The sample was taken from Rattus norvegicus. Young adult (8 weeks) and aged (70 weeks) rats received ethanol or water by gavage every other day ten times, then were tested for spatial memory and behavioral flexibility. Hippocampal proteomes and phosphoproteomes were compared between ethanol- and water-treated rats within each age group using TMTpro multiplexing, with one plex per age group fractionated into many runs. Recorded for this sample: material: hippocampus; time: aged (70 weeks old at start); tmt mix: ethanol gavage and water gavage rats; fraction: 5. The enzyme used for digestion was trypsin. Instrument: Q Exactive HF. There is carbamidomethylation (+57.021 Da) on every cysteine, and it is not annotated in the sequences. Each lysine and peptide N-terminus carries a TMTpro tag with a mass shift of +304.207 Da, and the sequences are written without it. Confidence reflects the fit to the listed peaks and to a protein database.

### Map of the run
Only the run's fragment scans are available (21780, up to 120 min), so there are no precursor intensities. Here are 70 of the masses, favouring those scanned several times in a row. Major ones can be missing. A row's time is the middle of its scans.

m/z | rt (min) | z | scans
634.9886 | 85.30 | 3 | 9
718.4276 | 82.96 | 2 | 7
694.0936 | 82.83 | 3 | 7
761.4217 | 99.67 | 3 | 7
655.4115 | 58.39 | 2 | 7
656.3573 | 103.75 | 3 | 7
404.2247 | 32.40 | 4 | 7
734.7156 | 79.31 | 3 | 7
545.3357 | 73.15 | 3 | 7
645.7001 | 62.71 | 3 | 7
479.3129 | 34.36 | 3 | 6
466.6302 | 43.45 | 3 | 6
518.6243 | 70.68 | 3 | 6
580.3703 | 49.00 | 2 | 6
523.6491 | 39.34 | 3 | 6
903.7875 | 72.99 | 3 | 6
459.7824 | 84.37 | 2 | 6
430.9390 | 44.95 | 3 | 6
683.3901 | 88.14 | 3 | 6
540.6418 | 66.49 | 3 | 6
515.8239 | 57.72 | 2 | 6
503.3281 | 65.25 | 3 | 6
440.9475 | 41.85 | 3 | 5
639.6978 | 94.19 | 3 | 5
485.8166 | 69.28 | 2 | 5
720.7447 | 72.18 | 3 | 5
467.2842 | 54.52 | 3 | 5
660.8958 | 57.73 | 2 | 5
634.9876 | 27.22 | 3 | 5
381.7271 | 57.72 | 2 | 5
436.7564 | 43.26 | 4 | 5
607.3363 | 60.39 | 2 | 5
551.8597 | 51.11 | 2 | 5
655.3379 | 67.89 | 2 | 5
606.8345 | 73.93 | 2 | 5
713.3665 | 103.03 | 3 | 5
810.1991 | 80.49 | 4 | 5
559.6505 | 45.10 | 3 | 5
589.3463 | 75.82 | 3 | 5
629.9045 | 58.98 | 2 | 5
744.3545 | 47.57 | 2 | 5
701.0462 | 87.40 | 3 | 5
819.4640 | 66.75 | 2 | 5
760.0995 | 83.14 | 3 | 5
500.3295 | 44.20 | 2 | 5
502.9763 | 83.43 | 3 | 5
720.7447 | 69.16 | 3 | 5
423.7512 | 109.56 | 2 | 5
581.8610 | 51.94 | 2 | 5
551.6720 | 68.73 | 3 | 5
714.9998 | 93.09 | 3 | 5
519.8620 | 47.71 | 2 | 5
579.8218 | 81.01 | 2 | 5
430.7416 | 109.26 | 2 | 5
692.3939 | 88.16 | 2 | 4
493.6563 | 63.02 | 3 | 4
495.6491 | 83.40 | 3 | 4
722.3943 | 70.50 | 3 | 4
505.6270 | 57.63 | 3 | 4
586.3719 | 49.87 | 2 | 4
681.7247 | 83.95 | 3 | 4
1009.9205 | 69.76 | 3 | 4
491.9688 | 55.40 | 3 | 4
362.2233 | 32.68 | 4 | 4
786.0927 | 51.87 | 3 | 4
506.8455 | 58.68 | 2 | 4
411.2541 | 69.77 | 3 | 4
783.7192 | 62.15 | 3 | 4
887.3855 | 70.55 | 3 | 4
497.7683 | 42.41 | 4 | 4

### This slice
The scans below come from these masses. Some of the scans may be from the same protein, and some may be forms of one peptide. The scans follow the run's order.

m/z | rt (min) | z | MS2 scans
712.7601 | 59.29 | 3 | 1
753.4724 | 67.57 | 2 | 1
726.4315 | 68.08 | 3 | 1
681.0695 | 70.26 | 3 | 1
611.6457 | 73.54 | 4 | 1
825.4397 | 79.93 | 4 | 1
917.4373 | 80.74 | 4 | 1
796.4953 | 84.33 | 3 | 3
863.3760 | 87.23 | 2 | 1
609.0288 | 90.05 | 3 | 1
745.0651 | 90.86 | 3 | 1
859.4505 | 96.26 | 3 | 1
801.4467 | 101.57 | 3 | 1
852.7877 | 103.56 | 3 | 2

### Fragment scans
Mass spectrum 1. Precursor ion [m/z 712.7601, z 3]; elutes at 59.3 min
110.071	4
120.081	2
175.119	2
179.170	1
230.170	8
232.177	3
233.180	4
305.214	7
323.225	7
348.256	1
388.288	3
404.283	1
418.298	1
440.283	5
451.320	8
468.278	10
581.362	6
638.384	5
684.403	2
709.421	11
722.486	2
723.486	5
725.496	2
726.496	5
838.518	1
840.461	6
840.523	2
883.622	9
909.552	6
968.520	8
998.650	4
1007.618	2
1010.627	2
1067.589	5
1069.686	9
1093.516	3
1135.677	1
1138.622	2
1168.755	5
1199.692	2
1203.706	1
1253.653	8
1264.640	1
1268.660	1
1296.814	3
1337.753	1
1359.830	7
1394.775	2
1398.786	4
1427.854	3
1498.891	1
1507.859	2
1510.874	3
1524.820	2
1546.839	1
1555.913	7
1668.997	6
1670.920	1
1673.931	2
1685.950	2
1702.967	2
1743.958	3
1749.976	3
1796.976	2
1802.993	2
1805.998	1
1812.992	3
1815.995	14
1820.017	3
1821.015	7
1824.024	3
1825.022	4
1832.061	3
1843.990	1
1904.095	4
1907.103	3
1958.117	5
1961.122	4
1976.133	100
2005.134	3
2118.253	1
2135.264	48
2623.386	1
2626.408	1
Marked peaks: 451.32 y1, 883.62 y2, 998.65 y3, 1069.69 y4, 1168.76 y5, 1296.81 y6, 1427.85 y7, 1498.89 y8, 1555.91 y9, 1669.00 y10, 468.28 b1, 581.36 b2, 638.38 b3, 709.42 b4, 840.46 b5, 968.52 b6, 1067.59 b7, 1138.62 b8, 1253.65 b9, 1685.95 b10, 440.28 a1, 305.21 tag ion
Best candidate: YLGAMQVADKK
ID confidence: 99%

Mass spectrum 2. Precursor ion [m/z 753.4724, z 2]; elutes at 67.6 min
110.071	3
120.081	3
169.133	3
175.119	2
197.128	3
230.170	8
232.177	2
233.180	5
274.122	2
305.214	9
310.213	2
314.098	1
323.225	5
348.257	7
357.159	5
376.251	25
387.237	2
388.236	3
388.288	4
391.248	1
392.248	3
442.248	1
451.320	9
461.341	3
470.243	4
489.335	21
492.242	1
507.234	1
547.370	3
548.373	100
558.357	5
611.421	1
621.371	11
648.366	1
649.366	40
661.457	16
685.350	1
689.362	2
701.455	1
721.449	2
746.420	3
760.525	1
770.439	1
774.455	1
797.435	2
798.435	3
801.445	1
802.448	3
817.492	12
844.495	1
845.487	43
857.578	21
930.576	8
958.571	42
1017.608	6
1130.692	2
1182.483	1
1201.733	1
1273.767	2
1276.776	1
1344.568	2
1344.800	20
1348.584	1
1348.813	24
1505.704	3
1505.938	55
Marked peaks: 451.32 y1, 548.37 y2, 661.46 y3, 760.53 y4, 857.58 y5, 1017.61 y6, 1130.69 y7, 376.25 b1, 489.34 b2, 649.37 b3, 746.42 b4, 845.49 b5, 958.57 b6, 348.26 a1, 461.34 a2, 621.37 a3, 817.49 a5, 930.58 a6, 1505.94 prec, 169.13 internal PV-CO, 197.13 internal PV, 274.12 internal LC, 310.21 internal PVI, 357.16 internal CPV, 470.24 internal LCPV, 305.21 tag ion
Best candidate: ALCPVIPK
ID confidence: 99%

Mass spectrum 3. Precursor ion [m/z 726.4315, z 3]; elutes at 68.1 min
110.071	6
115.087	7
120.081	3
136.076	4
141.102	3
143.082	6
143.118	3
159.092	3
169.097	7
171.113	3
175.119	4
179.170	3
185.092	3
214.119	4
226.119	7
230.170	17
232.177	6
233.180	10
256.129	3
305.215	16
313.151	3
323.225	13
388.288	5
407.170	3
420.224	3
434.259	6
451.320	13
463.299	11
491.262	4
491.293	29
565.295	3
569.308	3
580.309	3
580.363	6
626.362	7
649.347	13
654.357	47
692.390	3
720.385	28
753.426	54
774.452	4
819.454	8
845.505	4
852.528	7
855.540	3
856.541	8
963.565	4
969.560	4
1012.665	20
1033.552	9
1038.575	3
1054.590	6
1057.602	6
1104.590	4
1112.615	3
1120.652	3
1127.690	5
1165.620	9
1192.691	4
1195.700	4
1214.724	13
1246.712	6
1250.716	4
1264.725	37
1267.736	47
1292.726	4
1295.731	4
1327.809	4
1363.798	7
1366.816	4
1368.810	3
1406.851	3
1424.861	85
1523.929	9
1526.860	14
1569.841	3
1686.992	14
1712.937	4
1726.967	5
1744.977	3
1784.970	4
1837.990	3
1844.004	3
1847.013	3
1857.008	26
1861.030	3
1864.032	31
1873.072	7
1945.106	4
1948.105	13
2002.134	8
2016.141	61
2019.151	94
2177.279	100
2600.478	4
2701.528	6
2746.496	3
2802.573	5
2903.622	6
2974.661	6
Marked peaks: 451.32 y1, 580.36 y2, 1012.67 y3, 1127.69 y4, 1214.72 y5, 1327.81 y6, 1424.86 y7, 1523.93 y8, 1686.99 y9, 491.29 b1, 654.36 b2, 753.43 b3, 963.57 b5, 1165.62 b7, 1726.97 b9, 1406.85 y7-H2O, 463.30 a1, 626.36 a2, 2177.28 prec, 845.51 internal PLSDK, 136.08 Y immonium, 159.09 W immonium, 305.22 tag ion
Best candidate: WYVPLSDKEK
ID confidence: 99%

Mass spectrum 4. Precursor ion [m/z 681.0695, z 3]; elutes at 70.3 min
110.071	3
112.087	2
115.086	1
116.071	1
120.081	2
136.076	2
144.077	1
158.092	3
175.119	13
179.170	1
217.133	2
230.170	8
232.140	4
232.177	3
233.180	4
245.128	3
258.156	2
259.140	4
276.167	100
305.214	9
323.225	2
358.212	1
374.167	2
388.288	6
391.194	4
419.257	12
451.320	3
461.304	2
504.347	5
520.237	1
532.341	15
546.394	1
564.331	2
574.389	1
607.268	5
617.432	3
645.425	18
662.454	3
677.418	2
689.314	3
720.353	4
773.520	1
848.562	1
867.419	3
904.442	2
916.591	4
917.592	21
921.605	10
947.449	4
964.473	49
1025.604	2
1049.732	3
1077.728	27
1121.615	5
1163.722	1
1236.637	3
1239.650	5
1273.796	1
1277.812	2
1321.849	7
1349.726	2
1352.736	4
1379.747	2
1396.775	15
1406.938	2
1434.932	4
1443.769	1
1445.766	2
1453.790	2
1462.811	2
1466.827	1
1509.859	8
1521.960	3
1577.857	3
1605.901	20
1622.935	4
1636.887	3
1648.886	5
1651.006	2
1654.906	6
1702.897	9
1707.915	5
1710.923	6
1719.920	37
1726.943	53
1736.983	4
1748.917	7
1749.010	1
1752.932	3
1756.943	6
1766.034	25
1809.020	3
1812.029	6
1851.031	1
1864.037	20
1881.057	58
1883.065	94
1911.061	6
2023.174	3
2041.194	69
Marked peaks: 175.12 y1, 276.17 y2, 391.19 y3, 520.24 y4, 607.27 y5, 720.35 y6, 867.42 y7, 964.47 y8, 1396.78 y9, 1509.86 y10, 1622.94 y11, 419.26 b1, 532.34 b2, 645.43 b3, 1077.73 b4, 1321.85 b6, 1434.93 b7, 1521.96 b8, 1651.01 b9, 1766.03 b10, 158.09 y1-NH3, 258.16 y2-H2O, 259.14 y2-NH3, 374.17 y3-NH3, 947.45 y8-NH3, 1379.75 y9-NH3, 1749.01 b10-NH3, 504.35 a2, 617.43 a3, 1049.73 a4, 1406.94 a7, 2041.19 prec, 358.21 internal PFL, 689.31 internal PFLSED, 112.09 R-NH3 immonium, 120.08 F immonium, 305.21 tag ion
Best candidate: NLIKPFLSEDTR
ID confidence: 99%

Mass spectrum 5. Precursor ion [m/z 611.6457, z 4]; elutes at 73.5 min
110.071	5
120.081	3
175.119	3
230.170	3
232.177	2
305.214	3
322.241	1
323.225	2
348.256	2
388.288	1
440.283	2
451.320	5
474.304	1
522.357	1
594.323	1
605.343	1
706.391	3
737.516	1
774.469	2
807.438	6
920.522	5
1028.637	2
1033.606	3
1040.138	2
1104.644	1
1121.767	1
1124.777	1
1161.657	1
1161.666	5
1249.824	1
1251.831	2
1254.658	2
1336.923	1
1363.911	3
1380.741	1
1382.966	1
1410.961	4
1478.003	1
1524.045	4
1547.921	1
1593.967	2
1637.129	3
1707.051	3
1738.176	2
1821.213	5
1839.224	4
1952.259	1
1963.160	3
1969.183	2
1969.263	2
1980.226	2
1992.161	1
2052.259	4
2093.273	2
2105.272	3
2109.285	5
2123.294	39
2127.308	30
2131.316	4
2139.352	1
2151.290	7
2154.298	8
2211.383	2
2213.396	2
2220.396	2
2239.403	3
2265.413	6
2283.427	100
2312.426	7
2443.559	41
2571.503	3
Marked peaks: 175.12 y1, 474.30 y4, 605.34 y5, 706.39 y6, 807.44 y7, 920.52 y8, 1033.61 y9, 1104.64 y10, 1161.67 y11, 1593.97 y12, 1707.05 y13, 737.52 b1, 1410.96 b5, 1524.05 b6, 1637.13 b7, 1738.18 b8, 1839.22 b9, 1821.21 b9-H2O, 1952.26 b10-H2O, 1382.97 a5, 2443.56 prec, 305.21 tag ion
Best candidate: KLKGAILTTMLVSR
ID confidence: 90%

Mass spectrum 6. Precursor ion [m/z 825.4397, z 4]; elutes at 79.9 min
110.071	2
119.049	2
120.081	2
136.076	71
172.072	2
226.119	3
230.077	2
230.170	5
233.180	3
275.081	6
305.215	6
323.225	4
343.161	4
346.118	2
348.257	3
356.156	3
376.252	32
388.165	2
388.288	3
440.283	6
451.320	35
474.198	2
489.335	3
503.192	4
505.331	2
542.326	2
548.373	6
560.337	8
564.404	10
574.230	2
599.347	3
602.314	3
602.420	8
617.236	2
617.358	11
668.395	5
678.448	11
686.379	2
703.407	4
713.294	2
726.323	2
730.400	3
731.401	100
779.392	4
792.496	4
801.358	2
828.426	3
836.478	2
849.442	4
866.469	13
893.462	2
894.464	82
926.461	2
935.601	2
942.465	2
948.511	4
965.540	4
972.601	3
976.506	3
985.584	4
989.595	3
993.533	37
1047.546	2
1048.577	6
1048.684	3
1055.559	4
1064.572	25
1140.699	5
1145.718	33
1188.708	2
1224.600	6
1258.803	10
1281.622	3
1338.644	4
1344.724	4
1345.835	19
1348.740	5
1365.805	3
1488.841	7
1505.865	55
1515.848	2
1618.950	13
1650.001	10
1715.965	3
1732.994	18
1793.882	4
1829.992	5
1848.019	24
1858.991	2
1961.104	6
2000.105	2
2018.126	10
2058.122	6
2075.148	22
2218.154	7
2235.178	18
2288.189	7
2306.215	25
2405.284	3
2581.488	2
Marked peaks: nothing assigned
Best candidate: not identified

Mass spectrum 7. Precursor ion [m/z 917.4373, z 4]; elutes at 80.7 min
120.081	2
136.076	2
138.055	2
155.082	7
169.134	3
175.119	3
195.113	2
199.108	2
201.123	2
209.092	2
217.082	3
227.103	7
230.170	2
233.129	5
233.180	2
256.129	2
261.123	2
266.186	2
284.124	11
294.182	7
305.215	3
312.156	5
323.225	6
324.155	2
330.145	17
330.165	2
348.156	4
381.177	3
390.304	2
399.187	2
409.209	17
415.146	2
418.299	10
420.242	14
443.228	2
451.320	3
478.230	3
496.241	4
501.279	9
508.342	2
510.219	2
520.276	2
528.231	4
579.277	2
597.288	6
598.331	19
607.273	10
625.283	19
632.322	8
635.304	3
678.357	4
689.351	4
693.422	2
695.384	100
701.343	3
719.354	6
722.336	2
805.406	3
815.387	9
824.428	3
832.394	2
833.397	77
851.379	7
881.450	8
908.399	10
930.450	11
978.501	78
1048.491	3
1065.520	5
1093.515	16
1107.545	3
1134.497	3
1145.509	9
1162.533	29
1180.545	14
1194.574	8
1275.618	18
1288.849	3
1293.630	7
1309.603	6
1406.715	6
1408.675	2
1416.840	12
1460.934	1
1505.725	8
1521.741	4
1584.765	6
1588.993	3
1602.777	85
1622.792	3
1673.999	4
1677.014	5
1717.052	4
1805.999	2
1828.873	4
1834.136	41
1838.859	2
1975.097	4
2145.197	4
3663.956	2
Marked peaks: 175.12 y1, 501.28 y5, 598.33 y6, 695.38 y7, 824.43 y8, 881.45 y9, 978.50 y10, 1107.55 y11, 1194.57 y12, 1309.60 y13, 1408.68 y14, 1505.73 y15, 1602.78 y16, 1828.87 y18, 420.24 b1, 632.32 b3, 719.35 b4, 833.40 b5, 930.45 b6, 1093.52 b7, 1180.55 b8, 1293.63 b9, 1406.72 b10, 1521.74 b11, 1622.79 b12, 1838.86 b14, 678.36 y7-NH3, 1584.77 y16-H2O, 701.34 b4-H2O, 815.39 b5-H2O, 1162.53 b8-H2O, 1275.62 b9-H2O, 805.41 a5, 1065.52 a7, 155.08 internal PG, 195.11 internal PP, 199.11 internal EP-CO, 201.12 internal SL, 209.09 internal EP-H2O, 217.08 internal DT, 227.10 internal EP, 233.13 internal PY-CO, 256.13 internal PAS, 261.12 internal PY, 284.12 internal EPG, 294.18 internal PPV, 312.16 internal PVD, 324.16 internal PEP, 330.15 internal PYS-H2O, 330.17 internal LDT, 348.16 internal PYS, 381.18 internal PGEP, 399.19 internal PVDS, 409.21 internal PPVD, 478.23 internal PGEPP, 496.24 internal PPVDS, 520.28 internal PEPPV, 528.23 internal PVDSE, 625.28 internal PPVDSE, 635.30 internal PEPPVD, 689.35 internal PYSLLD, 136.08 Y immonium, 305.22 tag ion
Best candidate: DPDSNPYSLLDTSEPEPPVDSEPGEPPPASAR
ID confidence: 99%

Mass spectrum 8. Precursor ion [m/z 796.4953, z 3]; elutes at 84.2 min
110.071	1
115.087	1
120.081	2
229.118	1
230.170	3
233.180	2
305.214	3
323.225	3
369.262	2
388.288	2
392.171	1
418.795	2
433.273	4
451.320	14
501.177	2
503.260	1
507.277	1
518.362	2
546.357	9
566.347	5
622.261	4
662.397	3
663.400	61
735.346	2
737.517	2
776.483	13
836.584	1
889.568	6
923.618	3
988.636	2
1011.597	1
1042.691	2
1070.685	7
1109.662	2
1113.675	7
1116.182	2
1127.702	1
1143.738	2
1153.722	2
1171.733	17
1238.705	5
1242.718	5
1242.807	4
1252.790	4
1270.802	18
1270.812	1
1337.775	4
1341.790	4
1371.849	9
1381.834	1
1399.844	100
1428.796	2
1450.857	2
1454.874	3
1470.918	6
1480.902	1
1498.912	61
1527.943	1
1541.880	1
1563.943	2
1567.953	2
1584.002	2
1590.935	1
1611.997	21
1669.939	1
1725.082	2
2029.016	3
Marked peaks: 451.32 y1, 566.35 y2, 663.40 y3, 776.48 y4, 889.57 y5, 988.64 y6, 737.52 b1, 369.26 b1++, 836.58 b2, 418.80 b2++, 923.62 b3, 1070.69 b4, 1171.73 b5, 1270.80 b6, 1399.84 b7, 1498.91 b8, 1612.00 b9, 1725.08 b10, 1153.72 b5-H2O, 1252.79 b6-H2O, 1381.83 b7-H2O, 1480.90 b8-H2O, 1042.69 a4, 1143.74 a5, 1242.81 a6, 1371.85 a7, 1470.92 a8, 1584.00 a9, 229.12 internal VE, 120.08 F immonium, 305.21 tag ion
Best candidate: KVSFTVEVLLPDK
ID confidence: 99%

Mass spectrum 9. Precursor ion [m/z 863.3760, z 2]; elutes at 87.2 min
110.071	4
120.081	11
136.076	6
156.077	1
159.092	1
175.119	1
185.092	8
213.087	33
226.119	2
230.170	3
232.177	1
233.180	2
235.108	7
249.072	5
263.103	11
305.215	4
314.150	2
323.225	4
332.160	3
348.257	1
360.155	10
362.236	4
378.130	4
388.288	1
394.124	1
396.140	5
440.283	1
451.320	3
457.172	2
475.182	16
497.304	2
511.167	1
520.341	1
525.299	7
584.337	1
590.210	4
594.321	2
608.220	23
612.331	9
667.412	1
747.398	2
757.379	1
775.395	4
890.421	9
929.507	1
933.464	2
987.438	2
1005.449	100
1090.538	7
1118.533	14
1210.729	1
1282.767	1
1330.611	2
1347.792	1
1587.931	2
Marked peaks: 249.07 y2, 396.14 y3, 511.17 y4, 608.22 y5, 362.24 b1, 525.30 b2, 612.33 b3, 775.40 b4, 890.42 b5, 1005.45 b6, 1118.53 b7, 1330.61 b9, 378.13 y3-H2O, 590.21 y5-H2O, 594.32 b3-H2O, 757.38 b4-H2O, 987.44 b6-H2O, 497.30 a2, 584.34 a3, 747.40 a4, 1090.54 a7, 185.09 internal PD-CO, 213.09 internal PD, 235.11 internal DF-CO, 263.10 internal DF, 360.16 internal PDF, 394.12 internal YDD, 475.18 internal PDFD, 120.08 F immonium, 136.08 Y immonium, 305.22 tag ion
Best candidate: GYSYDDIPDFDD
ID confidence: 99%

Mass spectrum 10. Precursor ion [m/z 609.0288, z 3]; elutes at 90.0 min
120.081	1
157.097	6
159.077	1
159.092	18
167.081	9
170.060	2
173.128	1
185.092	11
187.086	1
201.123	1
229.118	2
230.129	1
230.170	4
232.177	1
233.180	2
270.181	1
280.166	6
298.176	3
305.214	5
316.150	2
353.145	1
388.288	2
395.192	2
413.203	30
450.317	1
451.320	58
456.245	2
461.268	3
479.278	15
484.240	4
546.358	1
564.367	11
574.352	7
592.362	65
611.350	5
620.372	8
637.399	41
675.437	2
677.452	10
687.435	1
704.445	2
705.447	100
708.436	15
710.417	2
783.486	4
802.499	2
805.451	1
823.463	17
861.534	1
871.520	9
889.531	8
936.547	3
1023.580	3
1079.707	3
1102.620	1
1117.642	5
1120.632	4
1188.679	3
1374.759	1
Marked peaks: 451.32 y1, 637.40 y2, 708.44 y3, 823.46 y4, 936.55 y5, 1023.58 y6, 1120.63 y7, 479.28 b2, 592.36 b3, 705.45 b4, 802.50 b5, 889.53 b6, 1117.64 b8, 1188.68 b9, 1374.76 b10, 620.37 y2-NH3, 805.45 y4-H2O, 1102.62 y7-H2O, 461.27 b2-H2O, 574.35 b3-H2O, 687.44 b4-H2O, 871.52 b6-H2O, 564.37 a3, 677.45 a4, 861.53 a6, 157.10 internal PS-CO, 167.08 internal PS-H2O, 173.13 internal SL-CO, 185.09 internal PS, 201.12 internal SL, 229.12 internal LD, 280.17 internal LPS-H2O, 298.18 internal LPS, 316.15 internal SLD, 413.20 internal PSLD, 484.24 internal PSLDA, 159.09 W immonium, 305.21 tag ion
Best candidate: SSLLPSLDAWK
ID confidence: 99%

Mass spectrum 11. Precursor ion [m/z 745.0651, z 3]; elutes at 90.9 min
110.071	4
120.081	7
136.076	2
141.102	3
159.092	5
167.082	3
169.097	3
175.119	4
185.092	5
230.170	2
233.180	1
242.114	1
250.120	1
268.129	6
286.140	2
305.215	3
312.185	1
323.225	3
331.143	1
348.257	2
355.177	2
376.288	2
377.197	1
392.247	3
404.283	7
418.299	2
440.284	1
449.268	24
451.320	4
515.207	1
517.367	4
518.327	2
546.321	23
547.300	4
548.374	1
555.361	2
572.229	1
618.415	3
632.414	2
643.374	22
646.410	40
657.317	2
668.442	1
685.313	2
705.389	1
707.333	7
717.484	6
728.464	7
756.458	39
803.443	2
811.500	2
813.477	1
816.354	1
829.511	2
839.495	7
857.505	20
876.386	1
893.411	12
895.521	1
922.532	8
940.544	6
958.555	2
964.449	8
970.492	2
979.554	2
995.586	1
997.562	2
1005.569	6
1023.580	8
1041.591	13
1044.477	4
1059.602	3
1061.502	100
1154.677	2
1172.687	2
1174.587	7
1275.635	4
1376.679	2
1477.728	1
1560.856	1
Marked peaks: 175.12 y1, 377.20 y3, 547.30 y5, 707.33 y6, 893.41 y7, 964.45 y8, 1061.50 y9, 1174.59 y10, 1275.64 y11, 1376.68 y12, 1477.73 y13, 392.25 b1, 449.27 b2, 546.32 b3, 643.37 b4, 756.46 b5, 857.51 b6, 958.56 b7, 1059.60 b8, 1172.69 b9, 876.39 y7-NH3, 1044.48 y9-NH3, 839.50 b6-H2O, 940.54 b7-H2O, 1041.59 b8-H2O, 1154.68 b9-H2O, 518.33 a3, 728.46 a5, 829.51 a6, 141.10 internal PA-CO, 169.10 internal PA, 331.14 internal CGL, 355.18 internal PAW, 515.21 internal PAWC, 572.23 internal PAWCG, 685.31 internal PAWCGL, 159.09 W immonium, 305.22 tag ion
Best candidate: SGPPLTTTLPAWCGLMAR
ID confidence: 99%

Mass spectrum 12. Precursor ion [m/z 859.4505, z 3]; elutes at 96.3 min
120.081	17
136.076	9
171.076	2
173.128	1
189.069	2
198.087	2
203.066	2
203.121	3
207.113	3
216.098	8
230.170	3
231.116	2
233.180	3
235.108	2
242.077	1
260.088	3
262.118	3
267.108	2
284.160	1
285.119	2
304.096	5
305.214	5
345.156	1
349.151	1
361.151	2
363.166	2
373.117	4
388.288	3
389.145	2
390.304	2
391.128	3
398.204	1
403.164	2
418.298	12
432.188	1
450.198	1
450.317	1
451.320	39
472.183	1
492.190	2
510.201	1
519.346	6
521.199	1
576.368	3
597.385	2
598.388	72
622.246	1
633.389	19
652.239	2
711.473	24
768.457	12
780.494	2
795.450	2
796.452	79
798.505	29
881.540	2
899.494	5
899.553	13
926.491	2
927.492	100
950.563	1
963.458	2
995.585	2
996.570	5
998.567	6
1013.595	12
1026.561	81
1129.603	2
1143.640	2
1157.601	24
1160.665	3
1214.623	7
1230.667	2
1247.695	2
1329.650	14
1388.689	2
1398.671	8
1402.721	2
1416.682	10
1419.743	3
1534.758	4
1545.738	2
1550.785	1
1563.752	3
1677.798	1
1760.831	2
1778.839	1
Marked peaks: 451.32 y1, 598.39 y2, 711.47 y3, 798.51 y4, 899.55 y5, 1013.60 y6, 1160.67 y7, 1247.70 y8, 1419.74 y10, 1550.79 y11, 418.30 b1, 519.35 b2, 576.37 b3, 633.39 b4, 796.45 b5, 927.49 b6, 1026.56 b7, 1157.60 b8, 1214.62 b9, 1329.65 b10, 1416.68 b11, 1563.75 b12, 1677.80 b13, 1778.84 b14, 780.49 y4-H2O, 881.54 y5-H2O, 995.59 y6-H2O, 996.57 y6-NH3, 1143.64 y7-NH3, 1230.67 y8-NH3, 1402.72 y10-NH3, 1398.67 b11-H2O, 1545.74 b12-H2O, 1760.83 b14-H2O, 390.30 a1, 768.46 a5, 899.49 a6, 998.57 a7, 1129.60 a8, 1388.69 a11, 189.07 internal MG, 198.09 internal NT-H2O, 203.07 internal DS, 203.12 internal MV-CO, 207.11 internal SF-CO, 216.10 internal NT, 231.12 internal MV, 235.11 internal SF, 242.08 internal GDS-H2O, 260.09 internal GDS, 262.12 internal FN, 304.10 internal MGD, 345.16 internal FNT-H2O, 349.15 internal SFN, 363.17 internal FNT, 391.13 internal MGDS, 403.16 internal VMGD, 450.20 internal SFNT, 120.08 F immonium, 136.08 Y immonium, 305.21 tag ion
Best candidate: LTGGYMVMGDSFNTSLFK
ID confidence: 99%

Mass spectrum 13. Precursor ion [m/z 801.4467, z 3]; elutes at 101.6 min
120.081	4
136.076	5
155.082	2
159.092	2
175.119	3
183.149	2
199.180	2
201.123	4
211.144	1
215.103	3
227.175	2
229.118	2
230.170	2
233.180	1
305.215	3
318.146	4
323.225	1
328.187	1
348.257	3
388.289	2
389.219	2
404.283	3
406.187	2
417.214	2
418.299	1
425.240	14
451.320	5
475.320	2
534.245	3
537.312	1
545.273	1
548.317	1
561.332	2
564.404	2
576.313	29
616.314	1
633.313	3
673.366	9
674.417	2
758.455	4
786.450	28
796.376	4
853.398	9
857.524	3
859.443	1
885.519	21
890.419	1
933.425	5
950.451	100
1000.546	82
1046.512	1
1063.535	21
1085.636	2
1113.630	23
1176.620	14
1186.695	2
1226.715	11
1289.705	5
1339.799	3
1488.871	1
Marked peaks: nothing assigned
Best candidate: no confident match

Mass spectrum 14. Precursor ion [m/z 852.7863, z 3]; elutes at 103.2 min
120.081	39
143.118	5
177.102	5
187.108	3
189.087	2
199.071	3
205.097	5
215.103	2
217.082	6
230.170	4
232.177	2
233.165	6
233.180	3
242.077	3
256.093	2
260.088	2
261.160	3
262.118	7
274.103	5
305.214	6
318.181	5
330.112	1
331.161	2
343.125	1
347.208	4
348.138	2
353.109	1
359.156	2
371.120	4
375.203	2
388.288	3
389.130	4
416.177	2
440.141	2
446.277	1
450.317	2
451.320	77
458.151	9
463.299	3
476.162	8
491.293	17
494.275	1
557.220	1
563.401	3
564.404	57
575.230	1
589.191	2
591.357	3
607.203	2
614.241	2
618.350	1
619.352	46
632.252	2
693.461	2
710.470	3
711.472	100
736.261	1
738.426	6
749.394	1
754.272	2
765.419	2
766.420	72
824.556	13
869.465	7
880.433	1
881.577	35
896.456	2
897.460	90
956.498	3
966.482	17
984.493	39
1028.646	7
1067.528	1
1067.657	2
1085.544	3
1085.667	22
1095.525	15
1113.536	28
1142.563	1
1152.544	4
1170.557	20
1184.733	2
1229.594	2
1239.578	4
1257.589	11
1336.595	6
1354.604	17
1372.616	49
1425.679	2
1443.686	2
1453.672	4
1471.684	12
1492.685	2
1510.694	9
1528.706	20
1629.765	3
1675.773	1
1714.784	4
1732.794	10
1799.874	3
Marked peaks: 451.32 y1, 564.40 y2, 711.47 y3, 824.56 y4, 881.58 y5, 1028.65 y6, 1085.67 y7, 1184.73 y8, 491.29 b1, 619.35 b2, 766.42 b3, 897.46 b4, 984.49 b5, 1113.54 b6, 1170.56 b7, 1257.59 b8, 1372.62 b9, 1471.68 b10, 1528.71 b11, 1675.77 b12, 1732.79 b13, 693.46 y3-H2O, 749.39 b3-NH3, 880.43 b4-NH3, 966.48 b5-H2O, 1095.53 b6-H2O, 1152.54 b7-H2O, 1239.58 b8-H2O, 1354.60 b9-H2O, 1453.67 b10-H2O, 1510.69 b11-H2O, 1714.78 b13-H2O, 463.30 a1, 591.36 a2, 738.43 a3, 869.47 a4, 956.50 a5, 1085.54 a6, 1142.56 a7, 1229.59 a8, 1443.69 a10, 177.10 internal GF-CO, 187.11 internal DV-CO, 189.09 internal SE-CO, 199.07 internal SE-H2O, 205.10 internal GF, 215.10 internal DV, 217.08 internal SE, 233.17 internal IF-CO, 242.08 internal GSD-H2O, 256.09 internal SEG-H2O, 260.09 internal GSD, 261.16 internal IF, 262.12 internal GFG, 274.10 internal SEG, 318.18 internal FGI, 359.16 internal GSDV, 375.20 internal GFGI, 389.13 internal EGSD, 120.08 F immonium, 305.21 tag ion
Best candidate: WQFMSEGSDVGFGIFLK
ID confidence: 99%

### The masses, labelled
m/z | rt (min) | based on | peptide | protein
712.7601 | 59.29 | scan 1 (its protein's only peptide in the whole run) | YLGAMQVADKK | Ctnnbl1 (rests on one peptide)
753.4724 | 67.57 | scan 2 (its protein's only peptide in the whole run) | ALCPVIPK | Pnpt1 (rests on one peptide)
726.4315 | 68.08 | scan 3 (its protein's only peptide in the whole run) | WYVPLSDKEK | Ap1s2 (rests on one peptide)
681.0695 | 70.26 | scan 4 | NLIKPFLSEDTR | Sec14l2
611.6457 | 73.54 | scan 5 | KLKGAILTTMLVSR | Camk2g
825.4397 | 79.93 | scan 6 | not assigned | -
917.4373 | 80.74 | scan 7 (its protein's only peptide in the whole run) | DPDSNPYSLLDTSEPEPPVDSEPGEPPPASAR | Fxr2 (rests on one peptide)
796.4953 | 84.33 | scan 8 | KVSFTVEVLLPDK | Sec14l2
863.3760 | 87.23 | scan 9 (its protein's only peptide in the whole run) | GYSYDDIPDFDD | Tmem230 (rests on one peptide)
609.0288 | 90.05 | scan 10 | SSLLPSLDAWK | Phgdh
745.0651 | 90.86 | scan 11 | SGPPLTTTLPAWCGLMAR | Slc9a7
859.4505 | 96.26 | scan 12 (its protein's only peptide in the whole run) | LTGGYMVMGDSFNTSLFK | Sec23a (rests on one peptide)
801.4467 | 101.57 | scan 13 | not assigned | -
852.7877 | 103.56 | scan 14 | WQFMSEGSDVGFGIFLK | Sec14l2

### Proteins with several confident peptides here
- Scans 4, 8 and 14: 3 peptides of SEC14-like protein 2 (Sec14l2, Q99MS0). These scans cover residues 203-214, 305-321 and 376-388 of its 403 residues.